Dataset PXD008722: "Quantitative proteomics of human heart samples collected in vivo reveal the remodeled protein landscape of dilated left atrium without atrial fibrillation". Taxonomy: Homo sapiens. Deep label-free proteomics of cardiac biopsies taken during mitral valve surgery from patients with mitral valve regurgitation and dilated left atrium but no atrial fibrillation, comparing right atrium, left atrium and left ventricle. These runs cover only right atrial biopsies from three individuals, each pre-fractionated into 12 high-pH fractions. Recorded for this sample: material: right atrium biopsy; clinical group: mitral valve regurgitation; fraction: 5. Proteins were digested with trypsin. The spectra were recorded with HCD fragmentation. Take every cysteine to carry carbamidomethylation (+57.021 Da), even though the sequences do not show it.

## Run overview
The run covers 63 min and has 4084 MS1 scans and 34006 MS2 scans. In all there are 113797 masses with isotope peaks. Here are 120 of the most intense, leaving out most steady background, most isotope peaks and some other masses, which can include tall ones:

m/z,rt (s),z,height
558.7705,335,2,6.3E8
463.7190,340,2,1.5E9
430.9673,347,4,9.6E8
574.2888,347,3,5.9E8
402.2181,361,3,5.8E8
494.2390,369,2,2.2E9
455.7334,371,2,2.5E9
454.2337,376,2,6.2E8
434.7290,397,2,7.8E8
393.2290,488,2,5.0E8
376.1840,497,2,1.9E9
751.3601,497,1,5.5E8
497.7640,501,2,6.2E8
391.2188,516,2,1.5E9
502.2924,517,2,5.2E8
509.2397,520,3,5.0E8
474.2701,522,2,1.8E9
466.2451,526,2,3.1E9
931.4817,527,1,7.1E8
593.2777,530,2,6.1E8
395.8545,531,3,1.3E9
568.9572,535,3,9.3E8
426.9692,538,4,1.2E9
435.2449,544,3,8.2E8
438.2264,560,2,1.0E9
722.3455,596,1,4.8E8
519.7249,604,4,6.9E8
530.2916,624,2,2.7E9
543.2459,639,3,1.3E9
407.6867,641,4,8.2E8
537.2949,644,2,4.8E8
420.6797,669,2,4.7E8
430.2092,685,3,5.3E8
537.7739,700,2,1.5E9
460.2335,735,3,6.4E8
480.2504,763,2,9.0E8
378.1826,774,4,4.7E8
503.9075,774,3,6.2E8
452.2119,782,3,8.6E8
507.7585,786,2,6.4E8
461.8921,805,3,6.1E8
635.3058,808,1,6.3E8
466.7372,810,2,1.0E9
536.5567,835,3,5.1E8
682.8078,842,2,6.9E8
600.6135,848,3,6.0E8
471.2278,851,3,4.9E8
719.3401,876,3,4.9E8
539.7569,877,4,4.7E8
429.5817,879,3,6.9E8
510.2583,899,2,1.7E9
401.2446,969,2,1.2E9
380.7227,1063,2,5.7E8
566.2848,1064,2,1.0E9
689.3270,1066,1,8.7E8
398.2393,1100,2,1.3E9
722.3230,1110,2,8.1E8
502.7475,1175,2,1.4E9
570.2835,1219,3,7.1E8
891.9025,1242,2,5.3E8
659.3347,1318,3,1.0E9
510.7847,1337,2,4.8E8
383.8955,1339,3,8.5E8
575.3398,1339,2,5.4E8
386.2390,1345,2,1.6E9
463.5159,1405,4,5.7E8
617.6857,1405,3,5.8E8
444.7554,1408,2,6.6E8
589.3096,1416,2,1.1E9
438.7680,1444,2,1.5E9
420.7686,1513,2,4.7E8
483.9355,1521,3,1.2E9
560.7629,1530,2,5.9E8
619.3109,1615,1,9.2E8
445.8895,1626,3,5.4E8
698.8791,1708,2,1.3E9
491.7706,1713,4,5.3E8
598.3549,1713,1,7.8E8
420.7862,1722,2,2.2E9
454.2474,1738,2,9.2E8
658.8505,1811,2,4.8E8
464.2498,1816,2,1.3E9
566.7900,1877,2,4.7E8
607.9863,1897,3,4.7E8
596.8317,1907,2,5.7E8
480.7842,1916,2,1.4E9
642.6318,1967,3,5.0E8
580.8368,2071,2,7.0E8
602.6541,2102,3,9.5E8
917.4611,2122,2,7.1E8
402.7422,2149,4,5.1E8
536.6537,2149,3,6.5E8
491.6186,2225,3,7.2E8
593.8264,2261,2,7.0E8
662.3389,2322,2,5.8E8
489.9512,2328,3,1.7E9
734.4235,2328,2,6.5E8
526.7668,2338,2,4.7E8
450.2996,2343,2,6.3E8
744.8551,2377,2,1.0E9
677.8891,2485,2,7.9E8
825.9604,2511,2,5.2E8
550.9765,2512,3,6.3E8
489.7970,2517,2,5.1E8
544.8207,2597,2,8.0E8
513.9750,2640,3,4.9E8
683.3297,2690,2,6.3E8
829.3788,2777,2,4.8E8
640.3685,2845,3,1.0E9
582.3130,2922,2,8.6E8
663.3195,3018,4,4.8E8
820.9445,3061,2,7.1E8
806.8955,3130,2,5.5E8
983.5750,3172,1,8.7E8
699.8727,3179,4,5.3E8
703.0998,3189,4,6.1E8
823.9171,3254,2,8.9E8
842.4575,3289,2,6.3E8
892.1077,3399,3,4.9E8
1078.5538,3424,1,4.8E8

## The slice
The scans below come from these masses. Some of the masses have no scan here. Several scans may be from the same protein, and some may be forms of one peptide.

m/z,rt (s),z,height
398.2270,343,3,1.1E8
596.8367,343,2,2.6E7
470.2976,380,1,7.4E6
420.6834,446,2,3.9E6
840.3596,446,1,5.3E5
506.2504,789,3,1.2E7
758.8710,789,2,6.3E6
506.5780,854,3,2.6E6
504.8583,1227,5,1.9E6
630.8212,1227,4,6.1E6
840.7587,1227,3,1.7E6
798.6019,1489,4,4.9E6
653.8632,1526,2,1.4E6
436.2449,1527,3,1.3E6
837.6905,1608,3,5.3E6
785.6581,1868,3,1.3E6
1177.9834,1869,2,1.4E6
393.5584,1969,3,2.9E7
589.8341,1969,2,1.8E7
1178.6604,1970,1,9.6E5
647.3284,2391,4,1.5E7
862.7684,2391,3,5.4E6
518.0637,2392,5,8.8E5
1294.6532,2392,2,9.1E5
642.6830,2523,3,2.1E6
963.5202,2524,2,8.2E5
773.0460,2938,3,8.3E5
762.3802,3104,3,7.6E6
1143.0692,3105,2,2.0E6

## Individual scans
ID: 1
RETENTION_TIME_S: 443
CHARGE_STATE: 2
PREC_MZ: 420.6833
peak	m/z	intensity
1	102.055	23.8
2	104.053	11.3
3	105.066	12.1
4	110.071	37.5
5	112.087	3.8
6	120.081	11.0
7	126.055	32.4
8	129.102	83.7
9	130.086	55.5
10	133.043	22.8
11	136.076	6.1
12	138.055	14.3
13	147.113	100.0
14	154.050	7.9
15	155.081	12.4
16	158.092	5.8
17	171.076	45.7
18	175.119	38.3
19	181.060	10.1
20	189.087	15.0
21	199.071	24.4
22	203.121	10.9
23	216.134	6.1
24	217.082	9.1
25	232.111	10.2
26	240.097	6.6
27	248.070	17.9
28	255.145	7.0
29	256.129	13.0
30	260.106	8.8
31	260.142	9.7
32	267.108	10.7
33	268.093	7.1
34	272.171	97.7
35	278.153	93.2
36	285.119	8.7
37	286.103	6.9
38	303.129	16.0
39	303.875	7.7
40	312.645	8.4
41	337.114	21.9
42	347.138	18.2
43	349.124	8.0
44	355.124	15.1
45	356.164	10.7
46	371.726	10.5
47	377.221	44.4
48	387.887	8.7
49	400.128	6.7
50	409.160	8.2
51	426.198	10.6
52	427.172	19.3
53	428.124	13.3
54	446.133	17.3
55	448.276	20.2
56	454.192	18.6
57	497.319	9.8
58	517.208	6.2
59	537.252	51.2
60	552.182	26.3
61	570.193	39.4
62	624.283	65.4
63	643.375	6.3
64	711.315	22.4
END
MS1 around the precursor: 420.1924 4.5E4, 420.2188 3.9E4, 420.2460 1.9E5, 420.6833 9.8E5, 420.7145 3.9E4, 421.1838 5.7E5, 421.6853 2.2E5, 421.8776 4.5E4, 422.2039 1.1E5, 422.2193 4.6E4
First choice: ESSCVMK
Confidence: secure, 99%
Protein: Voltage-dependent calcium channel subunit alpha-2/delta-2 (CACNA2D2, Q9NY47)
Assignments: 102.055: a1+, 104.053: Imm-M, 129.102: y1-H2O+, 130.086: y1-NH3+, 133.043: Imm-C(cam), 147.113: y1+, 189.087: a2+, 199.071: b2-H2O+, 217.082: b2+, 260.142: y2-H2O+, 278.153: y2+, 286.103: b3-H2O+, 312.645: y5++, 347.138: int. SCV, 356.164: y6++, 377.221: y3+, 446.133: b4-H2O+, 537.252: y4+, 624.283: y5+, 711.315: y6+

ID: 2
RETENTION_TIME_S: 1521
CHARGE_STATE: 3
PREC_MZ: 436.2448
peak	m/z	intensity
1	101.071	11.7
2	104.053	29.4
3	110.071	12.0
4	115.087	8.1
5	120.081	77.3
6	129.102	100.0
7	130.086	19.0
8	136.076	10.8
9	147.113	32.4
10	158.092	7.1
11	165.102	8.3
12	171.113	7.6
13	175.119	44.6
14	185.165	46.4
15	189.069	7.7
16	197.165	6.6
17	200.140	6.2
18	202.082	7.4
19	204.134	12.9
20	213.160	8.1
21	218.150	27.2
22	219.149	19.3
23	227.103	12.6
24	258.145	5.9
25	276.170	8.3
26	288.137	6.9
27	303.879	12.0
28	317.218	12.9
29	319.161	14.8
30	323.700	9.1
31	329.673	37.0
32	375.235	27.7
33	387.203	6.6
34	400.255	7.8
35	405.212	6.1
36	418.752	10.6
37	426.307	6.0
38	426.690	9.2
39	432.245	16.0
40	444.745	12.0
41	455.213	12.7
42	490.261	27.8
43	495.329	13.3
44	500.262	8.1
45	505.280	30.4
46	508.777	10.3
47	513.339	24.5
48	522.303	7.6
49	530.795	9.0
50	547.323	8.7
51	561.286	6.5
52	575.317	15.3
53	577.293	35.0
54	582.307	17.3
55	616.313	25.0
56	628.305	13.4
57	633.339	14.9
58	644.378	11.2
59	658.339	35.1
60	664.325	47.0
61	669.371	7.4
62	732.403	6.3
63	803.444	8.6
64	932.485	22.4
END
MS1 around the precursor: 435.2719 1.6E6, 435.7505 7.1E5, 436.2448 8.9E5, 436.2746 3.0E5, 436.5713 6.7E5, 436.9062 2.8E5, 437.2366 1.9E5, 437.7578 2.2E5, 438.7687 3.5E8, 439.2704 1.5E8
First choice: VFKEAVQGMVAK
Confidence: secure, 99%
Protein: Voltage-dependent calcium channel subunit alpha-2/delta-2 (CACNA2D2, Q9NY47)
Assignments: 101.071: Imm-Q, 104.053: Imm-M, 120.081: Imm-F, 129.102: y1-H2O+, 130.086: y1-NH3+, 147.113: y1+, 200.140: y2-H2O+, 218.150: y2+, 219.149: a2+, 288.137: int. GMV, 317.218: y3+, 375.235: b3+, 387.203: int. FKE-H2O, 405.212: int. FKE, 505.280: y5+, 530.795: y10++, 547.323: a5+, 575.317: b5+, 616.313: y6-NH3+, 633.339: y6+, 732.403: y7+, 803.444: y8+, 932.485: y9+

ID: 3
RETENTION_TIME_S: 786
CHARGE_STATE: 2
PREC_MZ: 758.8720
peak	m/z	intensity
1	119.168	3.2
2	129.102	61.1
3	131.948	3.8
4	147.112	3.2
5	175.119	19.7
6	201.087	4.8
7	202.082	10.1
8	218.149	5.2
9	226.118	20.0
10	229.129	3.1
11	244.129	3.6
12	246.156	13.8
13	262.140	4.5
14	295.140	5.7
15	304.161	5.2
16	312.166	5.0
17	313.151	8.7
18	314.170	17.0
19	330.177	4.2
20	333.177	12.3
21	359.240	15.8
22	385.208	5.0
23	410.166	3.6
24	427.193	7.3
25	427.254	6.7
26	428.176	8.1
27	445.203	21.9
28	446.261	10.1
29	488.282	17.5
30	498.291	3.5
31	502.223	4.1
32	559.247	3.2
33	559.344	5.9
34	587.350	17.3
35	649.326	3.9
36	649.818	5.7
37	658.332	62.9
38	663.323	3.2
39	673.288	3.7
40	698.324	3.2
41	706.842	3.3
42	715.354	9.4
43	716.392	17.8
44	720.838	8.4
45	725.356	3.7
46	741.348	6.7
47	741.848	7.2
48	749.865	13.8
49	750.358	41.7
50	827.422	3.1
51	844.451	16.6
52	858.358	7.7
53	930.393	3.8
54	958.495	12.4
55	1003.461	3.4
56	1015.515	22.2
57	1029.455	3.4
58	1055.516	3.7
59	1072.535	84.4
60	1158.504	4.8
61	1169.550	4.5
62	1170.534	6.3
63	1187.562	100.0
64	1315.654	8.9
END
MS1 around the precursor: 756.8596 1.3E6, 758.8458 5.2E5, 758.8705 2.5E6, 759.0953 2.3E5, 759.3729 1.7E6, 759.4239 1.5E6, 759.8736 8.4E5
First choice: SNKDGGNQEVEIAR
Confidence: secure, 99%
Protein: cAMP-dependent protein kinase type II-alpha regulatory subunit (PRKAR2A, P13861)
Assignments: 175.119: y1+, 202.082: b2+, 229.129: y2-NH3+, 244.129: int. KD, 246.156: y2+, 312.166: b3-H2O+, 313.151: b3-NH3+, 314.170: int. EIA, 330.177: b3+, 359.240: y3+, 427.193: b4-H2O+, 428.176: b4-NH3+, 445.203: b4+, 488.282: y4+, 502.223: b5+, 559.247: b6+, 587.350: y5+, 649.326: y12-H2O++, 649.818: y12-NH3++, 658.332: y12++, 673.288: b7+, 706.842: y13-NH3++, 715.354: y13++, 716.392: y6+, 749.865: precursor-H2O++, 750.358: precursor-NH3++, 827.422: y7-NH3+, 844.451: y7+, 930.393: b9+, 958.495: y8+, 1015.515: y9+, 1029.455: b10+, 1055.516: y10-NH3+, 1072.535: y10+, 1158.504: b11+, 1169.550: y11-H2O+, 1170.534: y11-NH3+, 1187.562: y11+, 1315.654: y12+

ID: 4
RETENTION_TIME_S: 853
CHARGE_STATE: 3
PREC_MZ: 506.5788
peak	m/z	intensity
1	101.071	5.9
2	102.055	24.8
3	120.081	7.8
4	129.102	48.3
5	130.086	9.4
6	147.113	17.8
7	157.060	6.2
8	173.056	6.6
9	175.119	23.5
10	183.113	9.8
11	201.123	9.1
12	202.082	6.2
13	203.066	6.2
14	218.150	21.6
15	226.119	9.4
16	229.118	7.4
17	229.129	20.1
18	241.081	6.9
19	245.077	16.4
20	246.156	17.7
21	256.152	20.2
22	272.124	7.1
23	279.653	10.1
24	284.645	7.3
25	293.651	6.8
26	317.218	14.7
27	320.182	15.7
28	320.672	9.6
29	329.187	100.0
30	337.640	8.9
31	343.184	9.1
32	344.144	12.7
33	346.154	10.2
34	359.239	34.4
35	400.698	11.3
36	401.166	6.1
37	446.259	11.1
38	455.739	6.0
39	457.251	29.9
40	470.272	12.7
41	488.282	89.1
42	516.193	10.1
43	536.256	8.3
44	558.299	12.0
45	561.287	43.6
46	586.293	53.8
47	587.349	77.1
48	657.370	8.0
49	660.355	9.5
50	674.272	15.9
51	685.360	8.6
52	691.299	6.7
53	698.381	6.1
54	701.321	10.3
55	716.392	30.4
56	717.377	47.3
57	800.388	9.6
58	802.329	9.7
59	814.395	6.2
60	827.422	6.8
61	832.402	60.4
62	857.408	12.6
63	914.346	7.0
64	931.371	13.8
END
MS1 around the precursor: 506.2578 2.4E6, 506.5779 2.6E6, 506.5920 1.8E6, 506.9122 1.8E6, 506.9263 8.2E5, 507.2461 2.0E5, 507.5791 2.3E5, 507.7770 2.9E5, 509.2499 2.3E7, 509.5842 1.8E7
Against scan 3, the neutral mass is about 0.99 Da heavier. Shared peaks include that scan's b2+, y1+, y2+, y3+, y4+, y5+ and y6+. Moved by the same mass: that scan's b7+ to 674.272, b9+ to 931.371.
First choice: SNKDGGN[+0.9840]QEVEIAR
Confidence: uncertain, 55%
Lower-ranked matches: SN[+0.9840]KDGGNQEVEIAR, uncertain, 40%
Same sequence; the site is what is uncertain.
Protein: cAMP-dependent protein kinase type II-alpha regulatory subunit (PRKAR2A, P13861)
Assignments for the first candidate: 101.071: Imm-Q, 102.055: Imm-E, 175.119: y1+, 202.082: b2+, 229.129: y2-NH3+, 246.156: y2+, 337.640: b7++, 359.239: y3+, 470.272: y4-H2O+, 488.282: y4+, 587.349: y5+, 674.272: b7+, 698.381: y6-H2O+, 716.392: y6+, 802.329: b8+, 827.422: y7-NH3+, 914.346: b9-NH3+, 931.371: b9+

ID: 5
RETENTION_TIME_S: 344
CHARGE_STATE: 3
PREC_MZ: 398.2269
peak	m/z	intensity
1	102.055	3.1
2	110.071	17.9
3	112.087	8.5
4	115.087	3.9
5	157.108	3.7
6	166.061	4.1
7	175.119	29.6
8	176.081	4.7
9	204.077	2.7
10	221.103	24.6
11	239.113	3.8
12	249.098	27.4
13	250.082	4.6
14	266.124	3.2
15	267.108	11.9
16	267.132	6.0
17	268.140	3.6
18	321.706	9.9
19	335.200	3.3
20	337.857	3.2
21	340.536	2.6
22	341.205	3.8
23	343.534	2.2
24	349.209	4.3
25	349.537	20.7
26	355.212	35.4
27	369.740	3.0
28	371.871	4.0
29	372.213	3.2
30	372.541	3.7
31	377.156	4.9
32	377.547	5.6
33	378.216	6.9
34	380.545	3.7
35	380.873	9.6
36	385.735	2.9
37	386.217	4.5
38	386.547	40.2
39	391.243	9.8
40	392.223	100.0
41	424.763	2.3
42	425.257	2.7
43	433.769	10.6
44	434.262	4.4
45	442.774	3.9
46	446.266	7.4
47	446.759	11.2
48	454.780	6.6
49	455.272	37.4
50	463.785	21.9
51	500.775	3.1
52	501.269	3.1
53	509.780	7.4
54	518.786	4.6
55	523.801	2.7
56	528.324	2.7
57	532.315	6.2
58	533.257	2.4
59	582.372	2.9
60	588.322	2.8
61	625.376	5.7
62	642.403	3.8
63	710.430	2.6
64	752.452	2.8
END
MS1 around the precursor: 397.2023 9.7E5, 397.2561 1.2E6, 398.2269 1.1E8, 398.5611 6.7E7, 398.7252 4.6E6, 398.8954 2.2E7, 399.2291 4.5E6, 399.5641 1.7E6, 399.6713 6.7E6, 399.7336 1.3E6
First choice: EHQRPTLRR
Confidence: secure, 99%
Protein: Calsequestrin-2 (CASQ2, O14958)
Assignments: 102.055: a1+, 110.071: Imm-H, 112.087: Imm-R-NH3, 157.108: y1-H2O+, 175.119: y1+, 239.113: a2+, 249.098: b2-H2O+, 266.124: int. HQ, 267.108: b2+, 267.132: b4-H2O++, 321.706: y5++, 355.212: y8+++, 377.156: b3-H2O+, 391.243: y6-NH3++, 392.223: precursor-H2O+++, 454.780: y7-H2O++, 455.272: y7-NH3++, 463.785: y7++, 500.775: b8-H2O++, 501.269: b8-NH3++, 509.780: b8++, 523.801: y8-NH3++, 528.324: y4-NH3+, 532.315: y8++, 533.257: b4-H2O+, 625.376: y5-NH3+, 642.403: y5+

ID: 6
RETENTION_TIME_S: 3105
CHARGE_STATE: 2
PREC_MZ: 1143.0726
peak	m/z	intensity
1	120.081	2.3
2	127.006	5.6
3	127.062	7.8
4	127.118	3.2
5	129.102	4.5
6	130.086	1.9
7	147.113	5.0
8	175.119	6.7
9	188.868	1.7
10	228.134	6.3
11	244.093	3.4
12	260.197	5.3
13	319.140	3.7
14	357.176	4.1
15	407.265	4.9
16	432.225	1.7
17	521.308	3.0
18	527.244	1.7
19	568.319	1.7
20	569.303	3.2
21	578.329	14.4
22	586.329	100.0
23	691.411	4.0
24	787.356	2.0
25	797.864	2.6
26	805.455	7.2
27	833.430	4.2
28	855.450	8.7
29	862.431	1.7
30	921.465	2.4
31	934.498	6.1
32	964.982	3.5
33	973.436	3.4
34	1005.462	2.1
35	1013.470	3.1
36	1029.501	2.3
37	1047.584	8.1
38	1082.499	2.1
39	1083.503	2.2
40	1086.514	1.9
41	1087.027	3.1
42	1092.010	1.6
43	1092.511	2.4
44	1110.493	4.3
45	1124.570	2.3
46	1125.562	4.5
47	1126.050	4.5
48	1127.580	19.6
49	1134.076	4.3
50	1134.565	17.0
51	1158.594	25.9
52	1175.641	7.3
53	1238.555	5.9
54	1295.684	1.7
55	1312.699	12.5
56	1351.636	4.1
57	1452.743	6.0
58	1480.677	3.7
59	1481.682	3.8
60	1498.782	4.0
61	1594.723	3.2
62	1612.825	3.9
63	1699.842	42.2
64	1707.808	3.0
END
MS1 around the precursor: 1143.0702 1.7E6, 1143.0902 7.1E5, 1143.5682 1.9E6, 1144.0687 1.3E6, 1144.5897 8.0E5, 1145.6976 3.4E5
First choice: INESTQNWHQLENIGNFIK
Confidence: secure, 99%
Protein: Calponin-1 (CNN1, P51911)
Assignments: 120.081: Imm-F, 129.102: y1-H2O+, 130.086: y1-NH3+, 147.113: y1+, 228.134: b2+, 244.093: int. NE, 260.197: y2+, 319.140: int. GNF, 357.176: b3+, 407.265: y3+, 432.225: int. IGNF, 521.308: y4+, 527.244: b5-H2O+, 578.329: y5+, 691.411: y6+, 787.356: b7+, 797.864: b13++, 805.455: y7+, 862.431: y14-NH3++, 921.465: y15++, 934.498: y8+, 964.982: y16++, 973.436: b8+, 1013.470: b17++, 1029.501: y17++, 1047.584: y9+, 1082.499: a9+, 1083.503: a9+ M+1, 1110.493: b9+, 1175.641: y10+, 1238.555: b10+, 1295.684: y11-NH3+, 1312.699: y11+, 1351.636: b11+, 1480.677: b12+, 1481.682: b12+ M+1, 1498.782: y12+, 1594.723: b13+, 1612.825: y13+, 1707.808: b14+

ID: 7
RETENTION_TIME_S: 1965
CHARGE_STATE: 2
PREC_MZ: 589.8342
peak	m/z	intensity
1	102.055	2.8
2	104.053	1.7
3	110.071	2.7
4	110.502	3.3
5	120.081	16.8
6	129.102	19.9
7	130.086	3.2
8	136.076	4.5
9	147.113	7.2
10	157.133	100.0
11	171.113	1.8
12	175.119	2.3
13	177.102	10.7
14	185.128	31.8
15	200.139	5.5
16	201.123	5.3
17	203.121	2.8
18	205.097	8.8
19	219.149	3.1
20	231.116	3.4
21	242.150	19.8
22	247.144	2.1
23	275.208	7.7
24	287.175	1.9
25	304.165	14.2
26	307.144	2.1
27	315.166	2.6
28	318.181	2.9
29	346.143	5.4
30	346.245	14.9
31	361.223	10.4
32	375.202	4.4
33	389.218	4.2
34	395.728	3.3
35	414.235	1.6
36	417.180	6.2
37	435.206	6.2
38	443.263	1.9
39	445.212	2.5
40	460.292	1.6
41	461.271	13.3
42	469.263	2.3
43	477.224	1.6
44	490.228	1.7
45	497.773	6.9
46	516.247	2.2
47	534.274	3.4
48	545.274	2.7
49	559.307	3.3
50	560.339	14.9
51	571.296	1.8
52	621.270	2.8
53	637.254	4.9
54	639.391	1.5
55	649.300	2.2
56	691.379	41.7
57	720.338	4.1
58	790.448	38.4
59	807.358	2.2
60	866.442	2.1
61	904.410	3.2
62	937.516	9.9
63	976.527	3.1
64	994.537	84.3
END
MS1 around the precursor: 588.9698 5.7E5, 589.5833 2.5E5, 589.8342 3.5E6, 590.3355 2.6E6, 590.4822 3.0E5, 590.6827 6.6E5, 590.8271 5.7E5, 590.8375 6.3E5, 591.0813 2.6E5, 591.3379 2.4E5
First choice: AIGFVMVDAKK
Confidence: secure, 99%
Protein: Calsequestrin-2 (CASQ2, O14958)
Assignments: 104.053: Imm-M, 120.081: Imm-F, 129.102: y1-H2O+, 130.086: y1-NH3+, 147.113: y1+, 157.133: a2+, 171.113: int. IG, 177.102: int. GF-CO, 185.128: b2+, 200.139: int. AK, 203.121: int. VM-CO, 205.097: int. GF, 219.149: int. FV-CO, 231.116: int. VM, 242.150: b3+, 247.144: int. FV, 275.208: y2+, 304.165: int. GFV, 315.166: int. DAK, 318.181: int. IGF, 346.143: int. MVD, 346.245: y3+, 361.223: a4+, 389.218: b4+, 395.728: y7++, 414.235: int. VDAK, 417.180: int. MVDA, 435.206: int. GFVM, 443.263: y4-H2O+, 445.212: int. VMVD, 461.271: y4+, 469.263: y8++, 497.773: y9++, 560.339: y5+, 691.379: y6+, 790.448: y7+, 937.516: y8+, 976.527: y9-H2O+, 994.537: y9+

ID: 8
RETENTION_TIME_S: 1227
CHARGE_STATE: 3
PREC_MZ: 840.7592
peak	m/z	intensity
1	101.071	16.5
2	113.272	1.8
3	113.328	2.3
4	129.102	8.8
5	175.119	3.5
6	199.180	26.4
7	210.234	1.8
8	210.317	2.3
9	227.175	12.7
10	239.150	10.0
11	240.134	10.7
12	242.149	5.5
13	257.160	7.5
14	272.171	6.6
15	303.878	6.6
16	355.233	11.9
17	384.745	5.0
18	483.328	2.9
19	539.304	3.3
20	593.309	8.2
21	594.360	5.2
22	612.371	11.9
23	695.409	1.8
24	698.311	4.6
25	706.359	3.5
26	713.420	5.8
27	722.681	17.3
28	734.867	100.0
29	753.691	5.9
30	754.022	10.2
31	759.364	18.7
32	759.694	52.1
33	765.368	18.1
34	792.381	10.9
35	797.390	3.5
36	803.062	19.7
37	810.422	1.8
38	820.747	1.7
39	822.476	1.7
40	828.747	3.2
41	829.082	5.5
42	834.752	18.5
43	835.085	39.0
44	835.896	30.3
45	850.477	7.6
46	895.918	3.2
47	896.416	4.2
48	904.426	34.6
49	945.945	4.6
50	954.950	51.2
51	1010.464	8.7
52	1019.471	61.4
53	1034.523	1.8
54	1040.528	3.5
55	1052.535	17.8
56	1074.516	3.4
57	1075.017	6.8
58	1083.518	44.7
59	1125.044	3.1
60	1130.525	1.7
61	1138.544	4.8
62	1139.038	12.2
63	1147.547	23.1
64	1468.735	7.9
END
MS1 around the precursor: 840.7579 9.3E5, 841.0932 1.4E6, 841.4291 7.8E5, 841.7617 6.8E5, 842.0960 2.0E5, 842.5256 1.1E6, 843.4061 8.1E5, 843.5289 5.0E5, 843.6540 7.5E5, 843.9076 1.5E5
First choice: LLQKETHSDGPEQCELVQRPR
Confidence: secure, 99%
Protein: Voltage-dependent calcium channel subunit alpha-2/delta-2 (CACNA2D2, Q9NY47)
Assignments: 101.071: Imm-Q, 175.119: y1+, 199.180: a2+, 227.175: b2+, 242.149: int. LQ, 257.160: int. QK, 272.171: y2+, 355.233: b3+, 384.745: y6++, 483.328: b4+, 539.304: y4-NH3+, 593.309: y9++, 594.360: b5-H2O+, 612.371: b5+, 695.409: b6-H2O+, 706.359: y11++, 713.420: b6+, 722.681: y18+++, 734.867: y12++, 765.368: y19+++, 792.381: y13++, 803.062: y20+++, 822.476: a7+, 834.752: precursor-H2O+++, 835.085: precursor-NH3+++, 835.896: y14++, 850.477: b7+, 895.918: y15-NH3++, 896.416: y15-NH3++ M+1, 904.426: y15++, 945.945: y16-H2O++, 954.950: y16++, 1010.464: y17-H2O++, 1019.471: y17++, 1034.523: b9-H2O+, 1040.528: y8-NH3+, 1052.535: b9+, 1074.516: y18-H2O++, 1075.017: y18-H2O++ M+1, 1083.518: y18++, 1125.044: b19++, 1138.544: y19-H2O++, 1139.038: y19-NH3++, 1147.547: y19++, 1468.735: y12+

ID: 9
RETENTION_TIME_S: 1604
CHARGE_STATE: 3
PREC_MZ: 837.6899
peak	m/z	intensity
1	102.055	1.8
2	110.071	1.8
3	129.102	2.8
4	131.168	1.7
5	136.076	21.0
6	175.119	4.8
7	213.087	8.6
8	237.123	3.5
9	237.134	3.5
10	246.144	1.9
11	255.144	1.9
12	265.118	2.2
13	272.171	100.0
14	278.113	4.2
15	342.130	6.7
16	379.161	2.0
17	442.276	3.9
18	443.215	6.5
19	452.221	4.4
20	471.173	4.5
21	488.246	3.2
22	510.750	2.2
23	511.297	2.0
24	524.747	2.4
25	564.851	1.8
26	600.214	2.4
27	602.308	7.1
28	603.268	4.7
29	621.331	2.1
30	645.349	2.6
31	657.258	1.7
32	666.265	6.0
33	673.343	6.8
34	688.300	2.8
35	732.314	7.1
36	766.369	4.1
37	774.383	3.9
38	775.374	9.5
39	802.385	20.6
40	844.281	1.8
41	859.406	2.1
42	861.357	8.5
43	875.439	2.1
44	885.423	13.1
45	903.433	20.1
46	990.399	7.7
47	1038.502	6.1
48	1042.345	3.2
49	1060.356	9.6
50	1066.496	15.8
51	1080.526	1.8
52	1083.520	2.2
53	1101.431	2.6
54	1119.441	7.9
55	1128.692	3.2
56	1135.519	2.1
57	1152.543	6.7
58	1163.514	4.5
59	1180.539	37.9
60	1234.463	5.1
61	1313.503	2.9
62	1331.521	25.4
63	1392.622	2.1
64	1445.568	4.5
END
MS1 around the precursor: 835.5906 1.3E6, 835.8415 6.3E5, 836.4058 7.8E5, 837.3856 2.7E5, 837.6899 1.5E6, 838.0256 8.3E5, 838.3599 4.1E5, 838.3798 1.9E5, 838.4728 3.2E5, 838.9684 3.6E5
First choice: RVSVCAETYNPDEEEEDTDPR
Confidence: secure, 99%
Protein: cAMP-dependent protein kinase type II-alpha regulatory subunit (PRKAR2A, P13861)
Assignments: 102.055: Imm-E, 136.076: Imm-Y, 175.119: y1+, 213.087: int. PD, 237.123: int. TY-CO, 255.144: y2-NH3+, 265.118: int. TY, 272.171: y2+, 278.113: int. YN, 342.130: int. PDE, 379.161: int. TYN, 442.276: b4+, 443.215: b8-H2O++, 452.221: b8++, 471.173: int. PDEE, 488.246: y4+, 524.747: b9-H2O++, 600.214: int. PDEEE, 602.308: b5+, 603.268: y5+, 645.349: a6+, 657.258: y11-H2O++, 666.265: y11++, 673.343: b6+, 688.300: b12-NH3++, 732.314: y6+, 802.385: b7+, 861.357: y7+, 875.439: a8+, 885.423: b8-H2O+, 903.433: b8+, 990.399: y8+, 1038.502: a9+, 1066.496: b9+, 1101.431: y9-H2O+, 1119.441: y9+, 1152.543: a10+, 1163.514: b10-NH3+, 1180.539: b10+, 1234.463: y10+, 1313.503: y11-H2O+, 1331.521: y11+, 1392.622: b12+, 1445.568: y12+

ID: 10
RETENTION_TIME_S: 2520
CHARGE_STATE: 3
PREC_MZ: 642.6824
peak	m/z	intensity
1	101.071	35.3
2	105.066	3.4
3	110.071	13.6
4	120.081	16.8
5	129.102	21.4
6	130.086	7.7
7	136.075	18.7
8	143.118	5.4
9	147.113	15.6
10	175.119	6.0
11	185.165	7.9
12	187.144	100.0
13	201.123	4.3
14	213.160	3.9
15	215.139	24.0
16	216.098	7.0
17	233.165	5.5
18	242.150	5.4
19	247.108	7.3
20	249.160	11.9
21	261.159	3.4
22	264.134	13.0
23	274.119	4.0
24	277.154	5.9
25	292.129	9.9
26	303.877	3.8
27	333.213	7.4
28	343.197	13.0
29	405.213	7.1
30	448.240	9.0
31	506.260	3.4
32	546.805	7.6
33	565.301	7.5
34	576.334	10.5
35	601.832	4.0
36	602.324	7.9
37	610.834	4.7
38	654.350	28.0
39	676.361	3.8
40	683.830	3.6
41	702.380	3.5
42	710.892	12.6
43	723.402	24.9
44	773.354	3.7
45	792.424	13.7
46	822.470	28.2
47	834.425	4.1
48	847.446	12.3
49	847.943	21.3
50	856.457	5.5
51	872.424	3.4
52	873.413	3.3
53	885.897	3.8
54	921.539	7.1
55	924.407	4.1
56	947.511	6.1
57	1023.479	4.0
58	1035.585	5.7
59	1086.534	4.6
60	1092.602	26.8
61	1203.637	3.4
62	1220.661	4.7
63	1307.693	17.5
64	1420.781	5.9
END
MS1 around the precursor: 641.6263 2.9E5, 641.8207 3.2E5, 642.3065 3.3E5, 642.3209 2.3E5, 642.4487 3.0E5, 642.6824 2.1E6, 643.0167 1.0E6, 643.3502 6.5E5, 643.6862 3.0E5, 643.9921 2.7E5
First choice: TLQYLSQGNVVFKDSVK
Confidence: secure, 99%
Protein: Small ribosomal subunit protein mS25 (MRPS25, P82663)
Assignments: 101.071: Imm-Q, 120.081: Imm-F, 129.102: y1-H2O+, 130.086: y1-NH3+, 136.075: Imm-Y, 147.113: y1+, 187.144: a2+, 201.123: int. LS, 215.139: b2+, 216.098: int. SQ, 242.150: int. LQ, 249.160: int. YL-CO, 264.134: int. QY-CO, 277.154: int. YL, 292.129: int. QY, 333.213: y3+, 343.197: b3+, 405.213: int. LQY, 448.240: y4+, 506.260: b4+, 546.805: y10++, 576.334: y5+, 601.832: y11-H2O++, 610.834: y11++, 654.350: y12++, 702.380: y13-NH3++, 710.892: y13++, 723.402: y6+, 792.424: y14++, 822.470: y7+, 847.446: y15-H2O++, 847.943: y15-NH3++, 856.457: y15++, 921.539: y8+, 1035.585: y9+, 1092.602: y10+, 1203.637: b11+, 1220.661: y11+, 1307.693: y12+, 1420.781: y13+

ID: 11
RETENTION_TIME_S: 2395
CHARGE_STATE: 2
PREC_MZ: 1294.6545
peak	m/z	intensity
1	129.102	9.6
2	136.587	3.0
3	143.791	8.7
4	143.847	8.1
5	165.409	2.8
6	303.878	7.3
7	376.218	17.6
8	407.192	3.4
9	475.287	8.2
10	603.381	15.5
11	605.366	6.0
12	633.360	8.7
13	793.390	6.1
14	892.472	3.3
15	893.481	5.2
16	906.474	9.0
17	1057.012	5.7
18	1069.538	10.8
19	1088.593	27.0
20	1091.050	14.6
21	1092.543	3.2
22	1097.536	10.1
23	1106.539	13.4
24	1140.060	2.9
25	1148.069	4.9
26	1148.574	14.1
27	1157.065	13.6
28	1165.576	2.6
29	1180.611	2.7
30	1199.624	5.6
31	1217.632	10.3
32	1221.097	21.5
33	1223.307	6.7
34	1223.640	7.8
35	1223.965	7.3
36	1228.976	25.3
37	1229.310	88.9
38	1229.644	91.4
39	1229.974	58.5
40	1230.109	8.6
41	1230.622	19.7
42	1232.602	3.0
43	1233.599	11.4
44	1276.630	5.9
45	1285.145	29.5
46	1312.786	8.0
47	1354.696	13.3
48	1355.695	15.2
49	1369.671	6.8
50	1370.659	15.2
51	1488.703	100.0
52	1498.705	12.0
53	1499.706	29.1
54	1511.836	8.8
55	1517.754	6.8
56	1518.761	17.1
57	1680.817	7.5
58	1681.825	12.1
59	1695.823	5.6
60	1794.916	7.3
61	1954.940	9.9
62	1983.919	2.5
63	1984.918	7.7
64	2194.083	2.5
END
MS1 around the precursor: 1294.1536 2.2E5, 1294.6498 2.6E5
First choice: KYDLLCLYYHEPVSSDKVTQK with an M+2 precursor
Confidence: secure, 99%
Protein: Calsequestrin-2 (CASQ2, O14958)
Assignments: 129.102: y1-H2O+, 376.218: y3+, 407.192: b3+, 475.287: y4+, 603.381: y5+, 605.366: a5+, 633.360: b5+, 793.390: b6+, 892.472: y8+, 893.481: y8+ M+1, 906.474: b7+, 1069.538: b8+, 1088.593: y10+, 1097.536: b18-NH3++, 1148.069: y19++, 1148.574: y19++ M+1, 1199.624: y11-H2O+, 1217.632: y11+, 1221.097: y20-NH3++, 1232.602: b9+, 1233.599: b9+ M+1, 1285.145: precursor-NH3++, 1354.696: y12+, 1355.695: y12+ M+1, 1369.671: b10+, 1498.705: b11+, 1499.706: b11+ M+1, 1517.754: y13+, 1518.761: y13+ M+1, 1680.817: y14+, 1681.825: y14+ M+1, 1983.919: b16+, 1984.918: b16+ M+1

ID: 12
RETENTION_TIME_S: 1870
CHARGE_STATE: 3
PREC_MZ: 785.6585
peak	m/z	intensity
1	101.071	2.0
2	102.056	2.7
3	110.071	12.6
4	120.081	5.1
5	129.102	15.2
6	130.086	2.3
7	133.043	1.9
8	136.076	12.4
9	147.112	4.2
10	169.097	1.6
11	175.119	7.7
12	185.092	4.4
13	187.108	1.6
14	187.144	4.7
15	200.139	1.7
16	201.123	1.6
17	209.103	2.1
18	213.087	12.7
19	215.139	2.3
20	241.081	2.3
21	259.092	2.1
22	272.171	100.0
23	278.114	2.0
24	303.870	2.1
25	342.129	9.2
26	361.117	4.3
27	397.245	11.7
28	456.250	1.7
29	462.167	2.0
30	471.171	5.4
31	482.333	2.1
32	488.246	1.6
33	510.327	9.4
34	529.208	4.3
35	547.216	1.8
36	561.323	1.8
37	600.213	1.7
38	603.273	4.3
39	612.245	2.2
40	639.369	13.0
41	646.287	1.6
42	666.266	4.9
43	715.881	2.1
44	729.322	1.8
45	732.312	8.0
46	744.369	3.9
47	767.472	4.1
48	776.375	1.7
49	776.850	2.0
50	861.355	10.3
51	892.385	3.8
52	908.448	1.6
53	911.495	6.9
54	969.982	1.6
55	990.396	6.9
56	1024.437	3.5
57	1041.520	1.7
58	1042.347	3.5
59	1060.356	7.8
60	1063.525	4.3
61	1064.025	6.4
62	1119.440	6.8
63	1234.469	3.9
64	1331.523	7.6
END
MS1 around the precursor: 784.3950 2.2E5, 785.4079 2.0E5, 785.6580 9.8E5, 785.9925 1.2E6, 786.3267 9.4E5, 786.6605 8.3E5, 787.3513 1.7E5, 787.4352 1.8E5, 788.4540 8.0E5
Compared with scan 9, this peptide measures about 156.09 Da lighter. Shared peaks include that scan's y5+, y6+, y7+, y8+, y9+, y10+, y11+ and y11++. Moved by the same mass: that scan's b7+ to 646.287 (b6+ here), b10+ to 1024.437 (b9+ here).
First choice: VSVCAETYNPDEEEEDTDPR
Confidence: secure, 99%
Protein: cAMP-dependent protein kinase type II-alpha regulatory subunit (PRKAR2A, P13861)
Assignments: 102.056: Imm-E, 133.043: Imm-C(cam), 136.076: Imm-Y, 169.097: b2-H2O+, 175.119: y1+, 185.092: int. PD-CO, 187.108: b2+, 213.087: int. PD, 241.081: int. EE-H2O, 259.092: int. EE, 272.171: y2+, 278.114: int. YN, 342.129: int. PDE, 361.117: int. CAE, 462.167: int. CAET, 471.171: int. PDEE, 488.246: y4+, 600.213: int. PDEEE, 603.273: y5+, 646.287: b6+, 666.266: y11++, 729.322: b7-H2O+, 732.312: y6+, 861.355: y7+, 892.385: b8-H2O+, 990.396: y8+, 1024.437: b9+, 1119.440: y9+, 1234.469: y10+, 1331.523: y11+

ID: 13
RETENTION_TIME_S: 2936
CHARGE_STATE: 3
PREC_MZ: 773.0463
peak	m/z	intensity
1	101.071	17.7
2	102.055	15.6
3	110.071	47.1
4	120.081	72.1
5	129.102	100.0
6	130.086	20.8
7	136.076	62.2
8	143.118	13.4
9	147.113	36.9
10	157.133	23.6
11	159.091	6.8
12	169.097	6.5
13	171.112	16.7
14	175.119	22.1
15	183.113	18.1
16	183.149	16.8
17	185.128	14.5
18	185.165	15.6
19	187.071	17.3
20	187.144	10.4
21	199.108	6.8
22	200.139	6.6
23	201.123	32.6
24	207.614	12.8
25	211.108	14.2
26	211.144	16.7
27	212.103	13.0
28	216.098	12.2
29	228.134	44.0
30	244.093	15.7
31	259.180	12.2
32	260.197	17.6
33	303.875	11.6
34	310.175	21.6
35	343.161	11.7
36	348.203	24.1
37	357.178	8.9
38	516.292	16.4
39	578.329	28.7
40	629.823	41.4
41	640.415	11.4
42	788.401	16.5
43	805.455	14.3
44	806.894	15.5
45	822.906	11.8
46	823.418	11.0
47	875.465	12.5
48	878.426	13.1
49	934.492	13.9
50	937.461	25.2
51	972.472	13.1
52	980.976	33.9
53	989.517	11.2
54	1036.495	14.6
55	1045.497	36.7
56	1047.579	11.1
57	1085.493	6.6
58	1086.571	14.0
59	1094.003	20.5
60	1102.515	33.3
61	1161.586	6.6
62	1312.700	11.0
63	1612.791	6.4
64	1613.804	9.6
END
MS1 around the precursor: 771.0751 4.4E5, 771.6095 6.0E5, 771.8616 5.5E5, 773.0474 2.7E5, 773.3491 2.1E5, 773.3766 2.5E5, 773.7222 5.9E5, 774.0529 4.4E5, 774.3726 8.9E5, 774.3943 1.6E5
Compared with scan 6, the neutral mass is about 31.99 Da heavier. Shared peaks include scan 6's b3+, y1+, y2+, y5+, y7+, y8+, y9+ and y11+. Moved by the same mass, divided by the ion's charge: scan 6's y15++ to 937.461, y16++ to 980.976, y17++ to 1045.497.
First choice: INESTQNW[+31.9898]HQLENIGNFIK
Confidence: probable, 85%
Protein: Calponin-1 (CNN1, P51911)
Assignments: 101.071: Imm-Q, 102.055: Imm-E, 110.071: Imm-H, 120.081: Imm-F, 129.102: y1-H2O+, 130.086: y1-NH3+, 143.118: int. IG-CO, 147.113: y1+, 159.091: Imm-W, 171.112: int. IG, 200.139: a2+, 211.108: b2-NH3+, 216.098: int. NE-CO, 228.134: b2+, 244.093: int. NE, 260.197: y2+, 357.178: b3+, 578.329: y5+, 805.455: y7+, 822.906: y13++, 878.426: y14-NH3++, 934.492: y8+, 937.461: y15++, 972.472: y16-NH3++, 980.976: y16++, 1036.495: y17-H2O++, 1045.497: y17++, 1047.579: y9+, 1094.003: y18-NH3++, 1102.515: y18++, 1312.700: y11+

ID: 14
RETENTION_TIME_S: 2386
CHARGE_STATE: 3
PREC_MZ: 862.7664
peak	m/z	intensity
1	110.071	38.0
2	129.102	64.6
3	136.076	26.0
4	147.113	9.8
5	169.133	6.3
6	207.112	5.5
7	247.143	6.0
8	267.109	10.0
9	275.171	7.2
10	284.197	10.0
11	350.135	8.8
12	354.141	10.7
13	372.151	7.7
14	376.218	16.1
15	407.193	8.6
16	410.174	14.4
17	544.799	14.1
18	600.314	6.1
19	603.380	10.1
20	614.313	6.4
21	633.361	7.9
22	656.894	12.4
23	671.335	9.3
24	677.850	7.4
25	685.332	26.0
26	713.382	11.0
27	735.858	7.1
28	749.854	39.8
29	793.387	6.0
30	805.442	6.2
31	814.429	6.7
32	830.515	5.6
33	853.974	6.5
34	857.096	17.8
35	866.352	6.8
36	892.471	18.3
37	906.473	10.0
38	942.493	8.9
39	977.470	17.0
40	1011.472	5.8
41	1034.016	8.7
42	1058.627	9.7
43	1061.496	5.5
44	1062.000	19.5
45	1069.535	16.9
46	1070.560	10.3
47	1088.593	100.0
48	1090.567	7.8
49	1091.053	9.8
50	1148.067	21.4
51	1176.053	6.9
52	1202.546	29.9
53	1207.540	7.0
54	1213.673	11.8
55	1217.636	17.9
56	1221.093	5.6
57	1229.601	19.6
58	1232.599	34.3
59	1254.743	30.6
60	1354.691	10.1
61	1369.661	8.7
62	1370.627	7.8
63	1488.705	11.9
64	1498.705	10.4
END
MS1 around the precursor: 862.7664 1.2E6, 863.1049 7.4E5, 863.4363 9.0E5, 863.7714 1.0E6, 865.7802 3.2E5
First choice: KYDLLCLYYHEPVSSDKVTQK
Confidence: secure, 99%
Protein: Calsequestrin-2 (CASQ2, O14958)
Assignments: 110.071: Imm-H, 129.102: y1-H2O+, 136.076: Imm-Y, 147.113: y1+, 267.109: int. HE, 275.171: y2+, 376.218: y3+, 407.193: b3+, 544.799: y10++, 600.314: y11-H2O++, 603.380: y5+, 614.313: int. PVSSDK, 633.361: b5+, 677.850: y12++, 685.332: b10++, 749.854: b11++, 793.387: b6+, 805.442: y7+, 857.096: precursor-NH3+++, 892.471: y8+, 906.473: b7+, 977.470: y16++, 1034.016: y17++, 1069.535: b8+, 1088.593: y10+, 1148.067: y19++, 1217.636: y11+, 1221.093: y20-NH3++, 1229.601: y20++, 1232.599: b9+, 1354.691: y12+, 1369.661: b10+, 1498.705: b11+

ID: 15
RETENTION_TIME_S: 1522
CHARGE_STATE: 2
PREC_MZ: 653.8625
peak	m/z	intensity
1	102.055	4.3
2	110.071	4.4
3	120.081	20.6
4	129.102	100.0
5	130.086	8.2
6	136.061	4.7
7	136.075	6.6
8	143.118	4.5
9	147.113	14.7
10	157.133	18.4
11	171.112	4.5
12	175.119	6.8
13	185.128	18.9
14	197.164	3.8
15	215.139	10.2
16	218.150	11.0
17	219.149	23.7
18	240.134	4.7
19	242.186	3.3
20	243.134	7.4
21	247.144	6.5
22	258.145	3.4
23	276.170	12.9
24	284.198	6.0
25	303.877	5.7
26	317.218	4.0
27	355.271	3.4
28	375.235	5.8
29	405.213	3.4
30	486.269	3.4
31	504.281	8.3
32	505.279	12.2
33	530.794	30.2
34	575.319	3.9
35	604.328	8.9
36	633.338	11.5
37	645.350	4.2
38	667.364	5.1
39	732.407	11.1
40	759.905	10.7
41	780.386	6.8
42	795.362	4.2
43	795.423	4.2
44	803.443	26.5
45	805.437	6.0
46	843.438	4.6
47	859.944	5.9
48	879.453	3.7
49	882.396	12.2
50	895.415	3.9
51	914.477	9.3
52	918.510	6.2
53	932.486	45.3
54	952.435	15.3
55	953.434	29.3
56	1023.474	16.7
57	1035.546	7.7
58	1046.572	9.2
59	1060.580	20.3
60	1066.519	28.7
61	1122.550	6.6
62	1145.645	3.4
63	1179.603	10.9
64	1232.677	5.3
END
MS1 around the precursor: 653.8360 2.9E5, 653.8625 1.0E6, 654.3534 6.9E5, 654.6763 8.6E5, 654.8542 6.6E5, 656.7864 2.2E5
Same neutral mass as scan 2, at another charge and at about the same time. The peaks in common include scan 2's y2+, y3+, y5+, y6+, y7+, y8+, y9+ and y10++.
First choice: VFKEAVQGMVAK
Confidence: secure, 99%
Protein: Voltage-dependent calcium channel subunit alpha-2/delta-2 (CACNA2D2, Q9NY47)
Assignments: 102.055: Imm-E, 120.081: Imm-F, 129.102: y1-H2O+, 130.086: y1-NH3+, 147.113: y1+, 218.150: y2+, 219.149: a2+, 247.144: b2+, 317.218: y3+, 375.235: b3+, 405.213: int. FKE, 486.269: b4-H2O+, 504.281: b4+, 505.279: y5+, 530.794: y10++, 575.319: b5+, 604.328: y11++, 633.338: y6+, 645.350: precursor-NH3++, 732.407: y7+, 803.443: y8+, 914.477: y9-H2O+, 932.486: y9+, 1060.580: y10+
Probable co-eluting peptide: LEEAGGATSVQIEMNKKR, charge 3, m/z 654.34; its peaks: 175.119: y1+, 243.134: b2+, 805.437: y6+, 1046.572: y8+, 1145.645: y9+, 1232.677: y10+

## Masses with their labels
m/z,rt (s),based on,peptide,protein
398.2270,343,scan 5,EHQRPTLRR,CASQ2
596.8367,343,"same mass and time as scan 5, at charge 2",EHQRPTLRR,CASQ2
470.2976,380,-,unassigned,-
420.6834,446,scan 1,ESSCVMK,CACNA2D2
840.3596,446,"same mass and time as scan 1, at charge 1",ESSCVMK,CACNA2D2
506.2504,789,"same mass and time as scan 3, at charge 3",SNKDGGNQEVEIAR,PRKAR2A
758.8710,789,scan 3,SNKDGGNQEVEIAR,PRKAR2A
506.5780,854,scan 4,SNKDGGN[+0.9840]QEVEIAR (site uncertain),PRKAR2A
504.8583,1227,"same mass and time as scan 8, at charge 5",LLQKETHSDGPEQCELVQRPR,CACNA2D2
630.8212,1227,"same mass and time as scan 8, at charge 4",LLQKETHSDGPEQCELVQRPR,CACNA2D2
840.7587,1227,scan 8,LLQKETHSDGPEQCELVQRPR,CACNA2D2
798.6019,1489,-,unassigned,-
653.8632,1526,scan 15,VFKEAVQGMVAK,CACNA2D2
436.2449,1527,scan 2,VFKEAVQGMVAK,CACNA2D2
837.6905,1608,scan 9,RVSVCAETYNPDEEEEDTDPR,PRKAR2A
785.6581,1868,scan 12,VSVCAETYNPDEEEEDTDPR,PRKAR2A
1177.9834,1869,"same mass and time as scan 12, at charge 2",VSVCAETYNPDEEEEDTDPR,PRKAR2A
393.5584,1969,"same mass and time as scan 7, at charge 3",AIGFVMVDAKK,CASQ2
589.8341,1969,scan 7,AIGFVMVDAKK,CASQ2
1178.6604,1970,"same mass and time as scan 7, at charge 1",AIGFVMVDAKK,CASQ2
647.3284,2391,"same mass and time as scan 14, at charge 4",KYDLLCLYYHEPVSSDKVTQK,CASQ2
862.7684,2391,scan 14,KYDLLCLYYHEPVSSDKVTQK,CASQ2
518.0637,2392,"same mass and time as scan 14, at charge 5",KYDLLCLYYHEPVSSDKVTQK,CASQ2
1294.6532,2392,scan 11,KYDLLCLYYHEPVSSDKVTQK with an M+2 precursor,CASQ2
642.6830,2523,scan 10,TLQYLSQGNVVFKDSVK,MRPS25
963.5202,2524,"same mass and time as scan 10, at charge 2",TLQYLSQGNVVFKDSVK,MRPS25
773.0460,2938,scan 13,INESTQNW[+31.9898]HQLENIGNFIK,CNN1
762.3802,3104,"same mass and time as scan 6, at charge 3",INESTQNWHQLENIGNFIK,CNN1
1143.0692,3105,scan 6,INESTQNWHQLENIGNFIK,CNN1

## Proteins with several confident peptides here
- Scans 1, 2, 8 and 15: 3 peptides of Voltage-dependent calcium channel subunit alpha-2/delta-2 (CACNA2D2, Q9NY47). These scans cover residues 355-366, 1010-1016 and 1070-1090 of its 1150 residues.
- Scans 3, 4, 9 and 12: 3 peptides of cAMP-dependent protein kinase type II-alpha regulatory subunit (PRKAR2A, P13861). These scans cover residues 97-117 and 316-329 of its 404 residues.
- Scans 5, 7, 11 and 14: 3 peptides of Calsequestrin-2 (CASQ2, O14958). These scans cover residues 48-68, 88-98 and 243-251 of its 399 residues.